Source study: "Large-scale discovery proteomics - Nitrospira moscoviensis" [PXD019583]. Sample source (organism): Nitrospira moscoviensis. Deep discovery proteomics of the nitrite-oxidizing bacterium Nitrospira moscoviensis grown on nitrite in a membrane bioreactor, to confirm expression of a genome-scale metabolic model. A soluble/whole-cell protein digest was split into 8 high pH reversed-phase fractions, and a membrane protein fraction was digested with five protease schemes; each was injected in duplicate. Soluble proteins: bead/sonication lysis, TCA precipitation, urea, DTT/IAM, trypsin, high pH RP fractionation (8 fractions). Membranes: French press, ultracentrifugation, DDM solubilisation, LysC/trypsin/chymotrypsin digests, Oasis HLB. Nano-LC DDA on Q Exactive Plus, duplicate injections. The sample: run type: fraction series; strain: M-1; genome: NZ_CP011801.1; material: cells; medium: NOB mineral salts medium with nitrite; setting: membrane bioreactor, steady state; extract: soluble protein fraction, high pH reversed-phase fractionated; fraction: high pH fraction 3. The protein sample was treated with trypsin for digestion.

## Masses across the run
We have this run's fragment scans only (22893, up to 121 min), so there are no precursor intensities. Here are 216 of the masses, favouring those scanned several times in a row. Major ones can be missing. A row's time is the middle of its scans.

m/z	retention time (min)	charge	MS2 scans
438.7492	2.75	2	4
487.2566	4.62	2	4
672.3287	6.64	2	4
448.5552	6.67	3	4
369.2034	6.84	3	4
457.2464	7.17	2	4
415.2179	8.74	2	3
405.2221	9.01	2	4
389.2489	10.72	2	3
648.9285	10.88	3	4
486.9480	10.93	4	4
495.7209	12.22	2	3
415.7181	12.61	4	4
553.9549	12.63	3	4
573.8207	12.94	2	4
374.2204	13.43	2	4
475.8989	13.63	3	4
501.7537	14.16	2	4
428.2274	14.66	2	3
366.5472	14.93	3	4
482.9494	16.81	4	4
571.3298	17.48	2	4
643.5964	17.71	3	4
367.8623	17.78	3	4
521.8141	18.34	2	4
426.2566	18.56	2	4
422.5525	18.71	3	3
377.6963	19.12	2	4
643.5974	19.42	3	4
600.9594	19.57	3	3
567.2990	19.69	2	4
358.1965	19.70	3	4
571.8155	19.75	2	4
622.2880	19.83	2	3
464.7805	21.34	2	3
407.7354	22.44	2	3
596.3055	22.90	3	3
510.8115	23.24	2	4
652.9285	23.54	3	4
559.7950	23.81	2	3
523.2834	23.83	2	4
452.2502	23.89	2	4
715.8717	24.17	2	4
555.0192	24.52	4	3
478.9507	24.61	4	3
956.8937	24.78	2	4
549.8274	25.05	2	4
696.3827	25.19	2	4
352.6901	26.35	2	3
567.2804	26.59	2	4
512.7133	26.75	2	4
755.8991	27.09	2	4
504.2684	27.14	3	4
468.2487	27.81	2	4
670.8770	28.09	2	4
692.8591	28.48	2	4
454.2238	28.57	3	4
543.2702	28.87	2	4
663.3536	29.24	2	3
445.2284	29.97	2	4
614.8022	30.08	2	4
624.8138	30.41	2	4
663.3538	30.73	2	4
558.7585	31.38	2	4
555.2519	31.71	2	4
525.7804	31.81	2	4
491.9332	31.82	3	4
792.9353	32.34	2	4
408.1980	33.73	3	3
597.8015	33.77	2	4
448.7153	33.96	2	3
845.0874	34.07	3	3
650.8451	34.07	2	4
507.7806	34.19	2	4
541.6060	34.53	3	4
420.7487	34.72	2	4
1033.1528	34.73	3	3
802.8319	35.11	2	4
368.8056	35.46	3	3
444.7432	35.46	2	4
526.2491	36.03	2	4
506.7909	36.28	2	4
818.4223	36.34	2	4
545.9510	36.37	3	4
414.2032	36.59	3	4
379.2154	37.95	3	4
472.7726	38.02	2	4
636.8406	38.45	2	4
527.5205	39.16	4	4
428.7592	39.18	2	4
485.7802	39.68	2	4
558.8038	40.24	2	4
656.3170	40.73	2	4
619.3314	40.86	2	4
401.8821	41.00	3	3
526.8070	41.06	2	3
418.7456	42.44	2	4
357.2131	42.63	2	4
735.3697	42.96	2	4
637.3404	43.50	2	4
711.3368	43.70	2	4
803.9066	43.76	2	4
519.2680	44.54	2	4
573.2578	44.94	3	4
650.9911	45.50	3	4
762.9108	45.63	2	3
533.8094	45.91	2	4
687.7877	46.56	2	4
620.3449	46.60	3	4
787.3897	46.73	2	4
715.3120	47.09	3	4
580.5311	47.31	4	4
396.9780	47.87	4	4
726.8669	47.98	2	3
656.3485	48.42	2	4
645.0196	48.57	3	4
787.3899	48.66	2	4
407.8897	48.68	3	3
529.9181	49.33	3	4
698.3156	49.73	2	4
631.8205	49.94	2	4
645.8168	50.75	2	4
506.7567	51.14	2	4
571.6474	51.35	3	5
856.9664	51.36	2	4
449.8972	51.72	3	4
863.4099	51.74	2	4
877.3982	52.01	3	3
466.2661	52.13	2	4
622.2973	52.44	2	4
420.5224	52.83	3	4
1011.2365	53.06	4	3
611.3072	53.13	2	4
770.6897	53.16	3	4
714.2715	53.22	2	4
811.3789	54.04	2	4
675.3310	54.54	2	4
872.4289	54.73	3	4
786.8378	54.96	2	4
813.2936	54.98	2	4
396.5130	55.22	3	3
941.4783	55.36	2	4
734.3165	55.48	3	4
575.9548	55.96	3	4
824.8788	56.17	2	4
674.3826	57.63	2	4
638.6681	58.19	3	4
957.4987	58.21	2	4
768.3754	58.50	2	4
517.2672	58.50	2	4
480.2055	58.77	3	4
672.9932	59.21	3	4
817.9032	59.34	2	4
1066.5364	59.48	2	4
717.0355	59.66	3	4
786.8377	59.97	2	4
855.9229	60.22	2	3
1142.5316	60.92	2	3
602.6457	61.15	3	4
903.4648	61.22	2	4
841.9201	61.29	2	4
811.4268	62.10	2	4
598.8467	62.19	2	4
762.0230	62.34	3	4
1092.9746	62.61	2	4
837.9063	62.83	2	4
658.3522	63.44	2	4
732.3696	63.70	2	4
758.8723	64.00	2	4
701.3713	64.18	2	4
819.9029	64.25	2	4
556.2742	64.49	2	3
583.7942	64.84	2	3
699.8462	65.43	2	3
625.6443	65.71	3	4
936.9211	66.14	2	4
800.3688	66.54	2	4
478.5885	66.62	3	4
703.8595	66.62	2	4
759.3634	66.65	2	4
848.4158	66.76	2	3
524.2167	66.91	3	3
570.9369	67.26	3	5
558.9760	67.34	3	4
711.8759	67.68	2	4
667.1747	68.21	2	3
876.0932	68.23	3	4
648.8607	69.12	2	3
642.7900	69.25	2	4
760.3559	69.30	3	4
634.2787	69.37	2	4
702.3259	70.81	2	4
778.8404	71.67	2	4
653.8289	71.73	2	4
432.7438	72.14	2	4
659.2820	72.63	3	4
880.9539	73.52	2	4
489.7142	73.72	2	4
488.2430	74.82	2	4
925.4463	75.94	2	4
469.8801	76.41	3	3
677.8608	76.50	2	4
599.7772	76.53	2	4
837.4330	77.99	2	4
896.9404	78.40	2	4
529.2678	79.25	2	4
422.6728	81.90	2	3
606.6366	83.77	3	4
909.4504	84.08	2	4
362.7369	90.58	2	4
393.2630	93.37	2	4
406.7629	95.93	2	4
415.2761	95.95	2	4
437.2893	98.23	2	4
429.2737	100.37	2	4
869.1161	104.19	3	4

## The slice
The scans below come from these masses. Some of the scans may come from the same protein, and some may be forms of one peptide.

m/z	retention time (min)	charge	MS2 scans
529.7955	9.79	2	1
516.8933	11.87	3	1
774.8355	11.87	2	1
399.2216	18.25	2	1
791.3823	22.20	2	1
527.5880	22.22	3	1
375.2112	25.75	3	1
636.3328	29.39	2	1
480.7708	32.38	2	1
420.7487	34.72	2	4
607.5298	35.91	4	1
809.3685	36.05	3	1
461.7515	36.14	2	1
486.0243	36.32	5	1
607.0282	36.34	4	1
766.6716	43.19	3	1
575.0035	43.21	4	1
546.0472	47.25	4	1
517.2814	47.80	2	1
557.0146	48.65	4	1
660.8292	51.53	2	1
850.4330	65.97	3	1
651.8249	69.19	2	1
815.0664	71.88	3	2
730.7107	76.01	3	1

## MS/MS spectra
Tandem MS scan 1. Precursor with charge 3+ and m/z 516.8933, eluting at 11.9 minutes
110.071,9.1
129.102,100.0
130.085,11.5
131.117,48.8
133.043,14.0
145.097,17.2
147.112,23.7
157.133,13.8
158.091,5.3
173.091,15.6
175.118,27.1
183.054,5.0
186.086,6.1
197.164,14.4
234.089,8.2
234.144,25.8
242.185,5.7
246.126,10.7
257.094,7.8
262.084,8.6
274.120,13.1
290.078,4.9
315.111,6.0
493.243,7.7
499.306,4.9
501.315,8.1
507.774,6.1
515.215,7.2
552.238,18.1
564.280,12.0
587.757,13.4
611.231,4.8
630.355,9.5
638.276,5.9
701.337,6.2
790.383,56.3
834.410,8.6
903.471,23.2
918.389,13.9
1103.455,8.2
What it could be:
1. LC(+57.02)TAGQGC(+57.02)HAC(+57.02)VSK: 99%
Marked peaks:
* 129.102 = y1-H2O
* 234.144 = y2
* 147.112 = y1
* 552.238 = y10^2
* 133.043 = imm. C(cam)
* 918.389 = y8
* 587.757 = y11^2
* 274.120 = b2
* 564.280 = y5
* 130.085 = y1-NH3
* 246.126 = a2
* 110.071 = imm. H
* 1103.455 = y10
* 493.243 = y4
* 515.215 = y9-NH3^2
* 701.337 = y6
* 638.276 = y12^2

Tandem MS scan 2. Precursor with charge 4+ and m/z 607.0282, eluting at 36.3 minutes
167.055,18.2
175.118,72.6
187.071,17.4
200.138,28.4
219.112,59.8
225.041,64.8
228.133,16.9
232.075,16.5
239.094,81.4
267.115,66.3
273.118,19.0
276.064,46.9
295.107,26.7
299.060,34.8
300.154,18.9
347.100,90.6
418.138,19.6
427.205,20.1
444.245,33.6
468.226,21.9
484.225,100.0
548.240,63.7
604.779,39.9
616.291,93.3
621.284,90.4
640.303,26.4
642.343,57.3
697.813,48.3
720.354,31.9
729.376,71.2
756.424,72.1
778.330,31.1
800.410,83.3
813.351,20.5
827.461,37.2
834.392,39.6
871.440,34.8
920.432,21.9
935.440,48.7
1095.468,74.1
What it could be:
1. KATAEDLAAC(+57.02)DALC(+57.02)TNVHGHDR: 99%
Marked peaks:
* 484.225 = y4
* 616.291 = b6
* 347.100 = internal-AC(+57.02)D
* 621.284 = y5
* 800.410 = b8
* 1095.468 = y9
* 175.118 = y1
* 729.376 = b7
* 548.240 = y9^2
* 935.440 = y8
* 697.813 = y12^2
* 276.064 = internal-C(+57.02)D
* 604.779 = y10^2
* 834.392 = y7
* 871.440 = b9
* 720.354 = y6
* 200.138 = b2
* 640.303 = y11^2
* 468.226 = y8^2
* 813.351 = y14^2
* 427.205 = y3
* 418.138 = internal-AAC(+57.02)D
* 273.118 = y2-NH3
* 300.154 = internal-DLA
* 187.071 = internal-DA
* 232.075 = internal-AC(+57.02)

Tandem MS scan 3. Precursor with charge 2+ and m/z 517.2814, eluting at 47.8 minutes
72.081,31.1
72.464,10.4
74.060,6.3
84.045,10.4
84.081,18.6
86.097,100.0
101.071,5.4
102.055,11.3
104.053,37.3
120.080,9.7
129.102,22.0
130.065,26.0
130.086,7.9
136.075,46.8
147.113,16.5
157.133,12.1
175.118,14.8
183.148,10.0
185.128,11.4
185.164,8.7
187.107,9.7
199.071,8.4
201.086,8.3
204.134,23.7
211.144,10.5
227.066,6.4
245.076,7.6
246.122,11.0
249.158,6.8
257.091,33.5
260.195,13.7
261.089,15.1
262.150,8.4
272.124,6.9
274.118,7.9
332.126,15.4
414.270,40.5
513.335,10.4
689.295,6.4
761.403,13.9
What it could be:
1. EDYIVPIGK: 99%
Marked peaks:
* 86.097 = imm. L/I
* 136.075 = imm. Y
* 414.270 = y4
* 72.081 = imm. V
* 204.134 = y2
* 129.102 = y1-H2O
* 84.081 = imm. K-NH3
* 147.113 = y1
* 102.055 = a1
* 211.144 = internal-PI
* 84.045 = imm. E-H2O
* 513.335 = y5
* 183.148 = internal-PI-CO
* 187.107 = y2-NH3
* 130.086 = y1-NH3
* 245.076 = b2
* 227.066 = b2-H2O

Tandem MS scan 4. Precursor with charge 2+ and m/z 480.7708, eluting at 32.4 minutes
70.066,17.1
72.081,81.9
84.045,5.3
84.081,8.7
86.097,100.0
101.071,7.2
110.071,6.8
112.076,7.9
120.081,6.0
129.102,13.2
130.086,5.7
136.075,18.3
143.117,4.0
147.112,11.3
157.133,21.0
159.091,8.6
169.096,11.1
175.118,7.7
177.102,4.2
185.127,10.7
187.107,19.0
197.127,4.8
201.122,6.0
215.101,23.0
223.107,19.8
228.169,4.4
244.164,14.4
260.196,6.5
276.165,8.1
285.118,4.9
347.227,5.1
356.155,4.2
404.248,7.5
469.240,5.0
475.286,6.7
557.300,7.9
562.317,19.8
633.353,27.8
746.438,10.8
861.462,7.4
What it could be:
1. VDIASAGSIK: 99%
Marked peaks:
* 86.097 = imm. L/I
* 72.081 = imm. V
* 633.353 = y7
* 215.101 = b2
* 157.133 = internal-IA-CO
* 562.317 = y6
* 187.107 = a2
* 129.102 = y1-H2O
* 147.112 = y1
* 746.438 = y8
* 185.127 = internal-IA
* 84.081 = imm. K-NH3
* 404.248 = y4
* 861.462 = y9
* 475.286 = y5
* 260.196 = y2
* 201.122 = internal-SI
* 130.086 = y1-NH3
* 347.227 = y3

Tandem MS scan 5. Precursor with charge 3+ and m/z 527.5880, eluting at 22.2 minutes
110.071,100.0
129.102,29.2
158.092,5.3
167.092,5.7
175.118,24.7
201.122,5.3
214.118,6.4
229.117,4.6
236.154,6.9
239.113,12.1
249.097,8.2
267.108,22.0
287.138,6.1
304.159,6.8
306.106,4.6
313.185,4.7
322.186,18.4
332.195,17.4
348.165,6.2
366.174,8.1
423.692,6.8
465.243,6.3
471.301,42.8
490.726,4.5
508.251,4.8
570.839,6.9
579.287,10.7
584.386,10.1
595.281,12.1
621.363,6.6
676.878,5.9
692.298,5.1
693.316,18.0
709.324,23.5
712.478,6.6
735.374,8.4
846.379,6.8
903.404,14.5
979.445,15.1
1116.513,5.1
What it could be:
1. HEVVNVGHNSGEFR: 99%
Marked peaks:
* 110.071 = imm. H
* 175.118 = y1
* 709.324 = y6
* 267.108 = b2
* 322.186 = y2
* 903.404 = y8
* 595.281 = y5
* 239.113 = a2
* 579.287 = b5
* 735.374 = b7
* 249.097 = b2-H2O
* 366.174 = b3
* 846.379 = y7
* 423.692 = y7^2
* 214.118 = internal-VN
* 465.243 = b4
* 348.165 = b3-H2O
* 158.092 = y1-NH3
* 201.122 = internal-EV-CO
* 692.298 = y6-NH3
* 1116.513 = y10
* 508.251 = y4
* 313.185 = internal-VVN
* 229.117 = internal-EV

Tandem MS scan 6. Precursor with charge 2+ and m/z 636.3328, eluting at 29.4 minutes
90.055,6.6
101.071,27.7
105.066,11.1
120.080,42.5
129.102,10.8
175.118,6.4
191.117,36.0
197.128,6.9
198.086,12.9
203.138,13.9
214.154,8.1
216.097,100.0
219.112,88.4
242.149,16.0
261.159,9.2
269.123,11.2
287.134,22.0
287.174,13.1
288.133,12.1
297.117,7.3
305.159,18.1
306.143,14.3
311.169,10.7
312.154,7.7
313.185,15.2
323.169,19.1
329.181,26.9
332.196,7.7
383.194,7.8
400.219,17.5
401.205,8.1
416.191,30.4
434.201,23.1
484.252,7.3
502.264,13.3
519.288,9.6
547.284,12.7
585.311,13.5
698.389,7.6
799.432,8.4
What it could be:
1. LSNGTTIANPQR: 70%
2. something unlisted: 30%
Marked peaks:
* 101.071 = imm. Q
* 400.219 = y7^2
* 585.311 = y5
* 287.174 = a3
* 799.432 = y7
* 383.194 = y3-NH3
* 698.389 = y6
* 175.118 = y1

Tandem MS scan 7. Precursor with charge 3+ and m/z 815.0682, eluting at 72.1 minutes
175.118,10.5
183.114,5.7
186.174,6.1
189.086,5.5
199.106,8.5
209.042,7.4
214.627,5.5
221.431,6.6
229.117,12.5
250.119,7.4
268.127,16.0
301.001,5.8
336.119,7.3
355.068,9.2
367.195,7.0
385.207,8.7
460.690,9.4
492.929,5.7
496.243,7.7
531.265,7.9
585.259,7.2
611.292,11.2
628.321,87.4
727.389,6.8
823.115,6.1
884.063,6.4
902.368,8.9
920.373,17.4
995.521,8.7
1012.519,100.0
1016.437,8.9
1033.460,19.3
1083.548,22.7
What it could be:
1. QAQEQGYDLVEVAPTSVPPVC(+57.02)R: 90%
Marked peaks:
* 1012.519 = y9
* 628.321 = y5
* 1083.548 = y10
* 1033.460 = b9
* 920.373 = b8
* 229.117 = internal-DL
* 611.292 = y5-NH3
* 175.118 = y1
* 385.207 = internal-PTSV
* 199.106 = internal-PT
* 531.265 = y4
* 336.119 = internal-GYD
* 585.259 = b5
* 727.389 = y6
* 189.086 = internal-TS

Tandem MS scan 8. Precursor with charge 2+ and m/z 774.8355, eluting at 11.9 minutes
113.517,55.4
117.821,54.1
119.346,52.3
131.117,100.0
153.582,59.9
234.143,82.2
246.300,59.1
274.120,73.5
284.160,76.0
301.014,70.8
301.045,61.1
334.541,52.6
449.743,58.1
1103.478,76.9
The same neutral mass as scan 1, at another charge and at about the same time. Shared peaks include scan 1's b2, y2 and y10.
What it could be:
1. LC(+57.02)TAGQGC(+57.02)HAC(+57.02)VSK: 60%
2. something unlisted: 40%
Marked peaks:
* 234.143 = y2
* 1103.478 = y10
* 274.120 = b2

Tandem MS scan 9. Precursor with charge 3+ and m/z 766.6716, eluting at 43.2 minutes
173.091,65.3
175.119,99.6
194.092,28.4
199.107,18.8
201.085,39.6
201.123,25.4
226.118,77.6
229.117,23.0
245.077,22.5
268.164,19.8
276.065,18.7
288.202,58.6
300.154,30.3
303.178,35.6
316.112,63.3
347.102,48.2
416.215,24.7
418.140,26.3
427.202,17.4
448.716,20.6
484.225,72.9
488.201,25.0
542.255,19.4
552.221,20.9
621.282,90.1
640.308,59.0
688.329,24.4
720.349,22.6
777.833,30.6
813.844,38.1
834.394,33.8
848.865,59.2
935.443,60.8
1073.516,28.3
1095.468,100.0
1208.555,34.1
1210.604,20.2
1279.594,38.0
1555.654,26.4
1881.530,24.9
What it could be:
1. ATAEDLAAC(+57.02)DALC(+57.02)TNVHGHDR via the M+1 peak: 99%
Marked peaks:
* 1095.468 = y9
* 175.119 = y1
* 621.282 = y5
* 226.118 = b3-H2O
* 484.225 = y4
* 173.091 = b2
* 316.112 = internal-AED
* 935.443 = y8
* 848.865 = y15^2
* 640.308 = y11^2
* 347.102 = internal-AC(+57.02)D
* 201.085 = internal-AE
* 1279.594 = y11
* 1208.555 = y10
* 834.394 = y7
* 777.833 = y13^2
* 300.154 = internal-DLA
* 418.140 = internal-AAC(+57.02)D
* 201.123 = internal-DL-CO
* 488.201 = b5
* 229.117 = internal-DL
* 720.349 = y6
* 245.077 = internal-ED
* 276.065 = internal-C(+57.02)D
* 427.202 = y3

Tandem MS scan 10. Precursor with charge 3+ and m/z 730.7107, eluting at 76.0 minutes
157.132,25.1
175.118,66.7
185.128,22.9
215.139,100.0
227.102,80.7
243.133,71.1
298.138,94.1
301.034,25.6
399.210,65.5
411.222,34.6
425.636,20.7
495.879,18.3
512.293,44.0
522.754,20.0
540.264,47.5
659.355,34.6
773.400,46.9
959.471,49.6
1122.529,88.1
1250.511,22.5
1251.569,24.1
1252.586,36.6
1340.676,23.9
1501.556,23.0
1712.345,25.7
What it could be: no peptide assigned

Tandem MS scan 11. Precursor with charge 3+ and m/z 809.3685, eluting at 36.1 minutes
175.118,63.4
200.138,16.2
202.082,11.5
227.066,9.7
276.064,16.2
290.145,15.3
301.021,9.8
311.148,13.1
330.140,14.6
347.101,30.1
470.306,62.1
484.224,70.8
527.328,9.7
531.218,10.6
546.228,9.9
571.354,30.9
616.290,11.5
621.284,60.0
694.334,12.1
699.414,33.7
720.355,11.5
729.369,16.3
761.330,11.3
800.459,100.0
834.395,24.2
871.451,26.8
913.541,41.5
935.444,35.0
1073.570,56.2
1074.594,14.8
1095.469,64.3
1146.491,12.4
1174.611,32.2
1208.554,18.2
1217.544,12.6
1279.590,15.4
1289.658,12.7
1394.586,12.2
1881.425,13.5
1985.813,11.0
What it could be:
1. KATAEDLAAC(+57.02)DALC(+57.02)TNVHGHDR via the M+1 peak: 99%
Marked peaks:
* 484.224 = y4
* 1095.469 = y9
* 175.118 = y1
* 621.284 = y5
* 935.444 = y8
* 347.101 = internal-AC(+57.02)D
* 871.451 = b9
* 834.395 = y7
* 1208.554 = y10
* 729.369 = b7
* 276.064 = internal-C(+57.02)D
* 200.138 = b2
* 1279.590 = y11
* 290.145 = y2
* 311.148 = y5^2
* 1217.544 = b12
* 1146.491 = b11
* 616.290 = b6
* 720.355 = y6

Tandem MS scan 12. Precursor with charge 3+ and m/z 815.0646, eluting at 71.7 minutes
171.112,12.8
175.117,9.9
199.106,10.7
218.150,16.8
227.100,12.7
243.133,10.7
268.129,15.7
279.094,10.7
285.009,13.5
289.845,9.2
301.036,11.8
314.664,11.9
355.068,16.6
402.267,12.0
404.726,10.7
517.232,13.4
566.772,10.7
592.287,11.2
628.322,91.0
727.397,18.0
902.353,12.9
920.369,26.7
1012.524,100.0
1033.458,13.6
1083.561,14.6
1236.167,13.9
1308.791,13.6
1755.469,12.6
Same precursor as scan 7 and at about the same time. The peaks in common include that scan's b8, b9, y1, y5, y6, y9 and y10.
What it could be:
1. QAQEQGYDLVEVAPTSVPPVC(+57.02)R: 90%
Marked peaks:
* 1012.524 = y9
* 628.322 = y5
* 920.369 = b8
* 727.397 = y6
* 1083.561 = y10
* 1033.458 = b9
* 902.353 = b8-H2O
* 171.112 = internal-VA
* 314.664 = y5^2
* 199.106 = internal-PT
* 175.117 = y1

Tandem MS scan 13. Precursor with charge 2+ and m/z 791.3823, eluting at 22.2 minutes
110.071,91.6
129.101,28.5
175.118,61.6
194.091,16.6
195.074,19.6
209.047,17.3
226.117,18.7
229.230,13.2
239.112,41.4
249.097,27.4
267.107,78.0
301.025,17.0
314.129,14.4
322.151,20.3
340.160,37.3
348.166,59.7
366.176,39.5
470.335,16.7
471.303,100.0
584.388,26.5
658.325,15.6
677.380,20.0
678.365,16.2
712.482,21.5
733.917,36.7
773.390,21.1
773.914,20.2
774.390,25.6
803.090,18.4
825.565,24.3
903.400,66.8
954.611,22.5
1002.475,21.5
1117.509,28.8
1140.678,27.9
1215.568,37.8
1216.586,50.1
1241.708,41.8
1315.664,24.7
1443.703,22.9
What it could be:
1. HEVVNVGHNSGEFR via the M+1 peak: 85%
2. something unlisted: 15%
Marked peaks:
* 110.071 = imm. H
* 267.107 = b2
* 903.400 = y8
* 175.118 = y1
* 348.166 = b3-H2O
* 239.112 = a2
* 366.176 = b3
* 1215.568 = y11
* 249.097 = b2-H2O
* 1443.703 = y13
* 1002.475 = y9
* 678.365 = b6

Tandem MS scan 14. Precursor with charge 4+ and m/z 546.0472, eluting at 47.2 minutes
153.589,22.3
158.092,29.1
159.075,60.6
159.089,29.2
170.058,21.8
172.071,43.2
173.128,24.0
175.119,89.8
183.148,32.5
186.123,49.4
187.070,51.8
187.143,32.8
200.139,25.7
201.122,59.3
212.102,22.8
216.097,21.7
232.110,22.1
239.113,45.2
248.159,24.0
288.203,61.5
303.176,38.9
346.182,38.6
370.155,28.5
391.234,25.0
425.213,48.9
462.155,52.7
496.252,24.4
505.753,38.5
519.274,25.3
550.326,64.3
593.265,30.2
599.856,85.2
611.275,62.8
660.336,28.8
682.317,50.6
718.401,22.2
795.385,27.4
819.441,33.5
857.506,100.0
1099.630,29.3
What it could be: unassigned

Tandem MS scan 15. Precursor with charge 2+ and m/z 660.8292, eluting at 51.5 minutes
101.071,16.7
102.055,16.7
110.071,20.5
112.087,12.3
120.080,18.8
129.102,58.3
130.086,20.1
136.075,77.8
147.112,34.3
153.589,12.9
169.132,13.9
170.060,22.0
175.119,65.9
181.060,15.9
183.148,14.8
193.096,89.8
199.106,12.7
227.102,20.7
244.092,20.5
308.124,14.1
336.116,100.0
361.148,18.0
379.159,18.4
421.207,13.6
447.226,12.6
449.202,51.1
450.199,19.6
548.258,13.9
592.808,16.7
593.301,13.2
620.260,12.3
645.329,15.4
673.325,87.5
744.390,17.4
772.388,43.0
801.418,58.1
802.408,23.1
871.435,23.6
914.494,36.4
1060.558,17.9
What it could be:
1. AN(+0.98)GYLGVVNAADR: 98%
Marked peaks:
* 336.116 = internal-N(+0.98)GY
* 136.075 = imm. Y
* 175.119 = y1
* 801.418 = y8
* 449.202 = internal-N(+0.98)GYL
* 914.494 = y9
* 871.435 = b9-H2O
* 244.092 = b3
* 744.390 = y7
* 645.329 = y6
* 112.087 = imm. R-NH3

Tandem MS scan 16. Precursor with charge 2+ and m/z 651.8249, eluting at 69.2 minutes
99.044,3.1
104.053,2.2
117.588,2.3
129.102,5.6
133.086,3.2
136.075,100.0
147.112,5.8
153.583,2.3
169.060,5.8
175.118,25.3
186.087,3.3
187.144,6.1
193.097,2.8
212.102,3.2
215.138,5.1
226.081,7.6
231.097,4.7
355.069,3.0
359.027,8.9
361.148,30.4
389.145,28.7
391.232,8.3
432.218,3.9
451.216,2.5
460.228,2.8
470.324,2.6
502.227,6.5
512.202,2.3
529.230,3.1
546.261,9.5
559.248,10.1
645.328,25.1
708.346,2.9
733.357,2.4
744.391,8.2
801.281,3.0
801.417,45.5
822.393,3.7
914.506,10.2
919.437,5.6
Against scan 15, this peptide measures about 18.01 Da lighter. Shared peaks include that scan's y1, y6, y7, y8 and y9. Moved by the same mass: scan 15's b3 to 226.081.
What it could be:
1. AN(-17.03)GYLGVVNAADR: 70%
2. something unlisted: 30%
Marked peaks:
* 136.075 = imm. Y
* 801.417 = y8
* 361.148 = a4
* 389.145 = b4
* 175.118 = y1
* 645.328 = y6
* 914.506 = y9
* 559.248 = b6
* 546.261 = y5
* 744.391 = y7
* 226.081 = b3
* 502.227 = b5
* 169.060 = b2
* 432.218 = y4
* 186.087 = internal-NA
* 529.230 = y5-NH3

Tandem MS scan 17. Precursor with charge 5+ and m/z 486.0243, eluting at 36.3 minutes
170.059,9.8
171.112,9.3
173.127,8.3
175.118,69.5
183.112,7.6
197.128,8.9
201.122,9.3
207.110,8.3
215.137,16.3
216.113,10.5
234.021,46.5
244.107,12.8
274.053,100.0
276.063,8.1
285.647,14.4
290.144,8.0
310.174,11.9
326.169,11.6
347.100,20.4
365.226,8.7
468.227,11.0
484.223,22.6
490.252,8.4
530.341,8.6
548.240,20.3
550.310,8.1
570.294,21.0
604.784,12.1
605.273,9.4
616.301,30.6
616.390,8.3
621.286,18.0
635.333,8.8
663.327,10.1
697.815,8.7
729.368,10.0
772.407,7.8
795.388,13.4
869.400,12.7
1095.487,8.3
What it could be:
1. KATAEDLAAC(+57.02)DALC(+57.02)TNVHGHDR via the M+1 peak: 90%
Marked peaks:
* 175.118 = y1
* 616.301 = b6
* 484.223 = y4
* 347.100 = internal-AC(+57.02)D
* 548.240 = y9^2
* 621.286 = y5
* 604.784 = y10^2
* 468.227 = y8^2
* 729.368 = b7
* 697.815 = y12^2
* 1095.487 = y9
* 290.144 = y2
* 183.112 = b2-NH3

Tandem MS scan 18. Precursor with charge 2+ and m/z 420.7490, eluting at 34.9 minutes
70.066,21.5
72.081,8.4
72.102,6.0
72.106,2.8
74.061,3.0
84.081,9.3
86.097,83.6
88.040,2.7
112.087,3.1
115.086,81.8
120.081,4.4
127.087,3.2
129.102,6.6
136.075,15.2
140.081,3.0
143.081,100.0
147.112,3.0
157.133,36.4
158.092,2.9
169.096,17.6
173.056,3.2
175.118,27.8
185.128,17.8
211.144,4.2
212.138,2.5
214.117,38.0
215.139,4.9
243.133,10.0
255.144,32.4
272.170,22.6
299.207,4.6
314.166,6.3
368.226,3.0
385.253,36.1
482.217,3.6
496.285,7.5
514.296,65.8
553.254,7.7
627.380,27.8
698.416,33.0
What it could be:
1. AAALELPR: 99%
Marked peaks:
* 143.081 = b2
* 86.097 = imm. L/I
* 115.086 = a2
* 514.296 = y4
* 214.117 = b3
* 157.133 = internal-AL-CO
* 385.253 = y3
* 698.416 = y6
* 255.144 = y2-NH3
* 175.118 = y1
* 627.380 = y5
* 272.170 = y2
* 70.066 = imm. P
* 185.128 = internal-AL
* 243.133 = internal-LE
* 496.285 = y4-H2O
* 215.139 = internal-LE-CO
* 211.144 = internal-LP
* 112.087 = imm. R-NH3
* 368.226 = y3-NH3
* 158.092 = y1-NH3

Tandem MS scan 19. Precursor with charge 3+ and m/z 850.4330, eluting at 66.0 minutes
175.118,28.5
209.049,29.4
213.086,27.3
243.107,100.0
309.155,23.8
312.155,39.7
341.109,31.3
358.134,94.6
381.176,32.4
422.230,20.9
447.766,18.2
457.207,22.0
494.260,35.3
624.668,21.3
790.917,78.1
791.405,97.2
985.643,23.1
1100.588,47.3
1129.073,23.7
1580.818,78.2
What it could be:
1. NQDVPDVSIPPNTAPLSEEELKR via the M+1 peak: 90%
Marked peaks:
* 243.107 = b2
* 358.134 = b3
* 1580.818 = y14
* 790.917 = y14^2
* 1100.588 = y9
* 312.155 = internal-DVP
* 341.109 = b3-NH3
* 175.118 = y1
* 213.086 = internal-PD
* 309.155 = internal-PPN

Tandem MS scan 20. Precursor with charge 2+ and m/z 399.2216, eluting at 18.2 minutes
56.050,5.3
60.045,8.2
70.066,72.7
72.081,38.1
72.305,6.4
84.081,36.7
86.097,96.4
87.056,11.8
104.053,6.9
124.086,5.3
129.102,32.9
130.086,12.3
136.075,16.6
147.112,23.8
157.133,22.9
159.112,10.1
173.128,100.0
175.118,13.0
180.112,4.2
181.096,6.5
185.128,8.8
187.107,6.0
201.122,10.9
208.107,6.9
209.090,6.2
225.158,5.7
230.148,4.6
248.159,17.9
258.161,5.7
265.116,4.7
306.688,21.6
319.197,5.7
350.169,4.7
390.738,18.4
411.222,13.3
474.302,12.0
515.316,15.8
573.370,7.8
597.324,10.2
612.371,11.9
What it could be:
1. SLSVYTK: 98%
Marked peaks:
* 173.128 = a2
* 86.097 = imm. L/I
* 72.081 = imm. V
* 84.081 = imm. K-NH3
* 129.102 = y1-H2O
* 147.112 = y1
* 248.159 = y2
* 136.075 = imm. Y
* 411.222 = y3
* 130.086 = y1-NH3
* 201.122 = b2
* 597.324 = y5
* 159.112 = internal-SV-CO
* 60.045 = a1
* 187.107 = internal-SV
* 350.169 = internal-SVY
* 265.116 = internal-YT
* 230.148 = y2-H2O

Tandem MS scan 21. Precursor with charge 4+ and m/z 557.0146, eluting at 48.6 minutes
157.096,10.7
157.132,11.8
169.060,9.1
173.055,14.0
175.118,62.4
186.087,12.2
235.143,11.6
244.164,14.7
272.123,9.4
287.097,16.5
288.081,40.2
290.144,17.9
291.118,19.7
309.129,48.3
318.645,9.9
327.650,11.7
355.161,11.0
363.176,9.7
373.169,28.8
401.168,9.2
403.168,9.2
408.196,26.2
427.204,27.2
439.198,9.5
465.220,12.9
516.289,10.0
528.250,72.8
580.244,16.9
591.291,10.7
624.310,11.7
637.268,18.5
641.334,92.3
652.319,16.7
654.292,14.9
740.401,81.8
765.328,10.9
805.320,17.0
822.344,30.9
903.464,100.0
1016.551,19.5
What it could be: not identified
Part of the spectrum fits: GNHVGDGQGVGDNIYVITHDR/4 at m/z 556.52, with y1 175.118, y2 290.144, b3 309.129, b4 408.196, y3 427.204, b5 465.220, y4 528.250, b6 580.244, b7 637.268, y5 641.334, y6 740.401, b8 765.328, b9 822.344, y7 903.464, y8 1016.551

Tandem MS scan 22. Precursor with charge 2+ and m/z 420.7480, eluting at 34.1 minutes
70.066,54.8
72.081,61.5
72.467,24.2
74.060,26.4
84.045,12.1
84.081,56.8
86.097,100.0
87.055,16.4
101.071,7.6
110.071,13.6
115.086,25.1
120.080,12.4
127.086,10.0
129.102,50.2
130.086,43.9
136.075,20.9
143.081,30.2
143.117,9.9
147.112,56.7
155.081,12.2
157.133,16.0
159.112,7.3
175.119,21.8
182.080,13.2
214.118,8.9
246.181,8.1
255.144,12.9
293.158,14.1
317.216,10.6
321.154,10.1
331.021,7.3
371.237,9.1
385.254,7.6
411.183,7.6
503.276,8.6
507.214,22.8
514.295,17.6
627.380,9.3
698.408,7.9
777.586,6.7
The same precursor as scan 18. Recurring here: that scan's b2, b3, y1, y3, y4, y5 and y6.
What it could be:
1. AAALELPR: 99%
Marked peaks:
* 86.097 = imm. L/I
* 70.066 = imm. P
* 143.081 = b2
* 115.086 = a2
* 175.119 = y1
* 514.295 = y4
* 255.144 = y2-NH3
* 84.045 = imm. E-H2O
* 627.380 = y5
* 214.118 = b3
* 698.408 = y6
* 385.254 = y3

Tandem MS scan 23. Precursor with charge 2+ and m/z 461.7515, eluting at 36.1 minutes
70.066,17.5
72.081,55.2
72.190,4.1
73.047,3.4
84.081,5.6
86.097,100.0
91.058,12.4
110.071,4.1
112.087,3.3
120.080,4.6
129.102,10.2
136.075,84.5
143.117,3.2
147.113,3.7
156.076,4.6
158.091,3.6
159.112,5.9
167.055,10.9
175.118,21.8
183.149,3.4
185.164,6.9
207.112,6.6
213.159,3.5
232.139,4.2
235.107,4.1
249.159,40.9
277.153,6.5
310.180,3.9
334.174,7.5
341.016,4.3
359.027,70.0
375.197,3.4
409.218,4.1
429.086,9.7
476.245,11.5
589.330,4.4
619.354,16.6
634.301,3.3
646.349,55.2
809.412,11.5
What it could be:
1. LYGLTAER: 99%
Marked peaks:
* 86.097 = imm. L/I
* 136.075 = imm. Y
* 646.349 = y6
* 249.159 = a2
* 175.118 = y1
* 476.245 = y4
* 809.412 = y7
* 334.174 = b3
* 277.153 = b2
* 589.330 = y5
* 158.091 = y1-NH3
* 375.197 = y3
* 112.087 = imm. R-NH3

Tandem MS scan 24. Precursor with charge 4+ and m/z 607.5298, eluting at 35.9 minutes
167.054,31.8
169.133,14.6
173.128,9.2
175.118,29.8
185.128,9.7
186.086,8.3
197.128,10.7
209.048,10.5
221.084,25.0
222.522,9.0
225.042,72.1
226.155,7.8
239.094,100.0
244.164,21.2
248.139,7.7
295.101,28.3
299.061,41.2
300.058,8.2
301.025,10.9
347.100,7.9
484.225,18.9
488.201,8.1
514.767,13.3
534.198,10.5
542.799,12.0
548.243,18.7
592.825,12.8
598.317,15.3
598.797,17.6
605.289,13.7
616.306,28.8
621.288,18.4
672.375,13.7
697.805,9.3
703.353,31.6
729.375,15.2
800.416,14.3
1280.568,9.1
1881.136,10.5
What it could be:
1. KATAEDLAAC(+57.02)DALC(+57.02)TNVHGHDR via the M+2 peak: 90%
Marked peaks:
* 175.118 = y1
* 616.306 = b6
* 484.225 = y4
* 548.243 = y9^2
* 621.288 = y5
* 729.375 = b7
* 800.416 = b8
* 697.805 = y12^2
* 347.100 = internal-AC(+57.02)D

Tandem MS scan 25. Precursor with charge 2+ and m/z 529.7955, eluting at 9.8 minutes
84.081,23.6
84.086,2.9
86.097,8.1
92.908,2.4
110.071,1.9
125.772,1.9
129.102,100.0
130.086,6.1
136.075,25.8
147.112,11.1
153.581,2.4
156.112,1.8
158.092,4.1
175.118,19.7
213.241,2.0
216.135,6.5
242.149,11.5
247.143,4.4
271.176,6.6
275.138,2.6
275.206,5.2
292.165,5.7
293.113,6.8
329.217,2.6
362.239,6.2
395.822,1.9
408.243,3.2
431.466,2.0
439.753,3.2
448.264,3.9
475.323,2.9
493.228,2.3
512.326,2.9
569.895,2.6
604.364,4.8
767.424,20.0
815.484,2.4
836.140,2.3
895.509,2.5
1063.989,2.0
What it could be:
1. YKYELSKK: 99%
Marked peaks:
* 129.102 = y1-H2O
* 136.075 = imm. Y
* 84.081 = imm. K-NH3
* 767.424 = y6
* 147.112 = y1
* 86.097 = imm. L/I
* 362.239 = y3
* 130.086 = y1-NH3
* 292.165 = b2
* 275.206 = y2
* 604.364 = y5
* 448.264 = y7^2
* 439.753 = y7-NH3^2
* 475.323 = y4
* 329.217 = internal-LSK
* 275.138 = b2-NH3
* 493.228 = internal-YELS

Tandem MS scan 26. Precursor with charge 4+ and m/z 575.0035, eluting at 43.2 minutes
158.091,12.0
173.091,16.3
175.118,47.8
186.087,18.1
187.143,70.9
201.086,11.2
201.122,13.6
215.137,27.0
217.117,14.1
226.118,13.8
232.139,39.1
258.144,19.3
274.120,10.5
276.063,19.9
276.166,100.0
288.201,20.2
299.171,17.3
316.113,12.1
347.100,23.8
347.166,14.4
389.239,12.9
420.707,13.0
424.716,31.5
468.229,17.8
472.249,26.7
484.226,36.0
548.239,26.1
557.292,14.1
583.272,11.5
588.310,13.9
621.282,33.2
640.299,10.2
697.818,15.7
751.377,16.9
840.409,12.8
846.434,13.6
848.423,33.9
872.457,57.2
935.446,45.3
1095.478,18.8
Compared with scan 2, this peptide measures about 128.10 Da lighter. The peaks in common include that scan's y4, y5, y8, y8^2, y9, y9^2, y11^2 and y12^2.
What it could be:
1. ATAEDLAAC(+57.02)DALC(+57.02)TNVHGHDR: 90%
Marked peaks:
* 175.118 = y1
* 935.446 = y8
* 484.226 = y4
* 621.282 = y5
* 548.239 = y9^2
* 347.100 = internal-AC(+57.02)D
* 1095.478 = y9
* 468.229 = y8^2
* 173.091 = b2
* 697.818 = y12^2
* 226.118 = b3-H2O
* 316.113 = internal-AED
* 158.091 = y1-NH3
* 583.272 = b6-H2O
* 640.299 = y11^2

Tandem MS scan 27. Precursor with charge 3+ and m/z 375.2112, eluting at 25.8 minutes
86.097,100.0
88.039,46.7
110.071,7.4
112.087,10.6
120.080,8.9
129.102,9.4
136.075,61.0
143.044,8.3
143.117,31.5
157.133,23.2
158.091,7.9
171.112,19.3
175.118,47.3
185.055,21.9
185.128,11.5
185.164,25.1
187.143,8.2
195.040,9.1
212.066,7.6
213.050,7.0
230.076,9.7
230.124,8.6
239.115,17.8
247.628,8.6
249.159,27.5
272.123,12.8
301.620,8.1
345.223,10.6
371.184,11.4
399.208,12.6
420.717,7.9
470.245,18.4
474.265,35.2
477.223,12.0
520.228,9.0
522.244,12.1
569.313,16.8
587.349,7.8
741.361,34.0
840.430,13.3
What it could be:
1. VAIVGDVAHSR: 99%
Marked peaks:
* 86.097 = imm. L/I
* 175.118 = y1
* 88.039 = imm. D
* 741.361 = y7
* 143.117 = a2
* 157.133 = internal-AI-CO
* 171.112 = b2
* 470.245 = y4
* 569.313 = y5
* 840.430 = y8
* 272.123 = internal-VGD
* 399.208 = y3
* 185.128 = internal-AI
* 371.184 = y7^2
* 112.087 = imm. R-NH3
* 158.091 = y1-NH3
* 420.717 = y8^2
* 110.071 = imm. H

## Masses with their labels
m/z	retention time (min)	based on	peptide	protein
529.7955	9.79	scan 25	YKYELSKK	infC
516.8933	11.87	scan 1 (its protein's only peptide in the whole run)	LC(+57.02)TAGQGC(+57.02)HAC(+57.02)VSK	napG (rests on one peptide)
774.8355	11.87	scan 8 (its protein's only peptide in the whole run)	LC(+57.02)TAGQGC(+57.02)HAC(+57.02)VSK (uncertain)	napG, if the peptide is right (rests on one peptide)
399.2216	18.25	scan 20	SLSVYTK	N-acetyltransferase domain-containing protein (A0A0K2GBQ2)
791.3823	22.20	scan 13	HEVVNVGHNSGEFR via the M+1 peak	Aklaviketone reductase (A0A0K2GCI7)
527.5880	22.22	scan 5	HEVVNVGHNSGEFR	Aklaviketone reductase (A0A0K2GCI7)
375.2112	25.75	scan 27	VAIVGDVAHSR	pyrB
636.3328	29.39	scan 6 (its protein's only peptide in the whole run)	LSNGTTIANPQR (uncertain)	Putative long-chain fatty acid outer membrane transporter (A0A0K2GA58), if the peptide is right (rests on one peptide)
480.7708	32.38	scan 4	VDIASAGSIK	Aklaviketone reductase (A0A0K2GCI7)
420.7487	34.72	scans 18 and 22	AAALELPR	Aklaviketone reductase (A0A0K2GCI7)
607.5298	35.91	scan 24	KATAEDLAAC(+57.02)DALC(+57.02)TNVHGHDR via the M+2 peak	N-acetyltransferase domain-containing protein (A0A0K2GBQ2)
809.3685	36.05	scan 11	KATAEDLAAC(+57.02)DALC(+57.02)TNVHGHDR via the M+1 peak	N-acetyltransferase domain-containing protein (A0A0K2GBQ2)
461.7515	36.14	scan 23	LYGLTAER	pyrB
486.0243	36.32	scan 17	KATAEDLAAC(+57.02)DALC(+57.02)TNVHGHDR via the M+1 peak	N-acetyltransferase domain-containing protein (A0A0K2GBQ2)
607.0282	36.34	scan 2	KATAEDLAAC(+57.02)DALC(+57.02)TNVHGHDR	N-acetyltransferase domain-containing protein (A0A0K2GBQ2)
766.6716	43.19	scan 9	ATAEDLAAC(+57.02)DALC(+57.02)TNVHGHDR via the M+1 peak	N-acetyltransferase domain-containing protein (A0A0K2GBQ2)
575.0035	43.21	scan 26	ATAEDLAAC(+57.02)DALC(+57.02)TNVHGHDR	N-acetyltransferase domain-containing protein (A0A0K2GBQ2)
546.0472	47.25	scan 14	unknown	-
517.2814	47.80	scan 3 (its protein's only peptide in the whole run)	EDYIVPIGK	bkdAB (rests on one peptide)
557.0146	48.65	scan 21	unknown	-
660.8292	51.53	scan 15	AN(+0.98)GYLGVVNAADR	DUF1318 domain-containing protein (A0A0K2G9B1)
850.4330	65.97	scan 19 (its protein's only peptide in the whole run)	NQDVPDVSIPPNTAPLSEEELKR via the M+1 peak	HEAT repeat domain-containing protein (A0A0K2GD76) (rests on one peptide)
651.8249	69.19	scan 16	AN(-17.03)GYLGVVNAADR (uncertain)	DUF1318 domain-containing protein (A0A0K2G9B1), if the peptide is right
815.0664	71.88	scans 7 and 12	QAQEQGYDLVEVAPTSVPPVC(+57.02)R	infC
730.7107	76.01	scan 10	unknown	-

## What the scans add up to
- Scans 2, 9, 11, 17, 20, 24 and 26: 3 peptides of N-acetyltransferase domain-containing protein (NITMOv2_1961, A0A0K2GBQ2). These scans cover residues 127-133 and 161-182 of its 285 residues.
- Scans 4, 5, 13, 18 and 22: 3 peptides of Aklaviketone reductase (NITMOv2_2254, A0A0K2GCI7). These scans cover residues 24-47 and 138-145 of its 200 residues.
- Scans 7, 12 and 25: 2 peptides of Translation initiation factor IF-3 (infC, A0A0K2G714). These scans cover residues 31-52 and 59-66 of its 163 residues.
- Scans 23 and 27: 2 peptides of Aspartate carbamoyltransferase (pyrB, A0A0K2GFI1). These scans cover residues 159-169 and 243-250 of its 306 residues.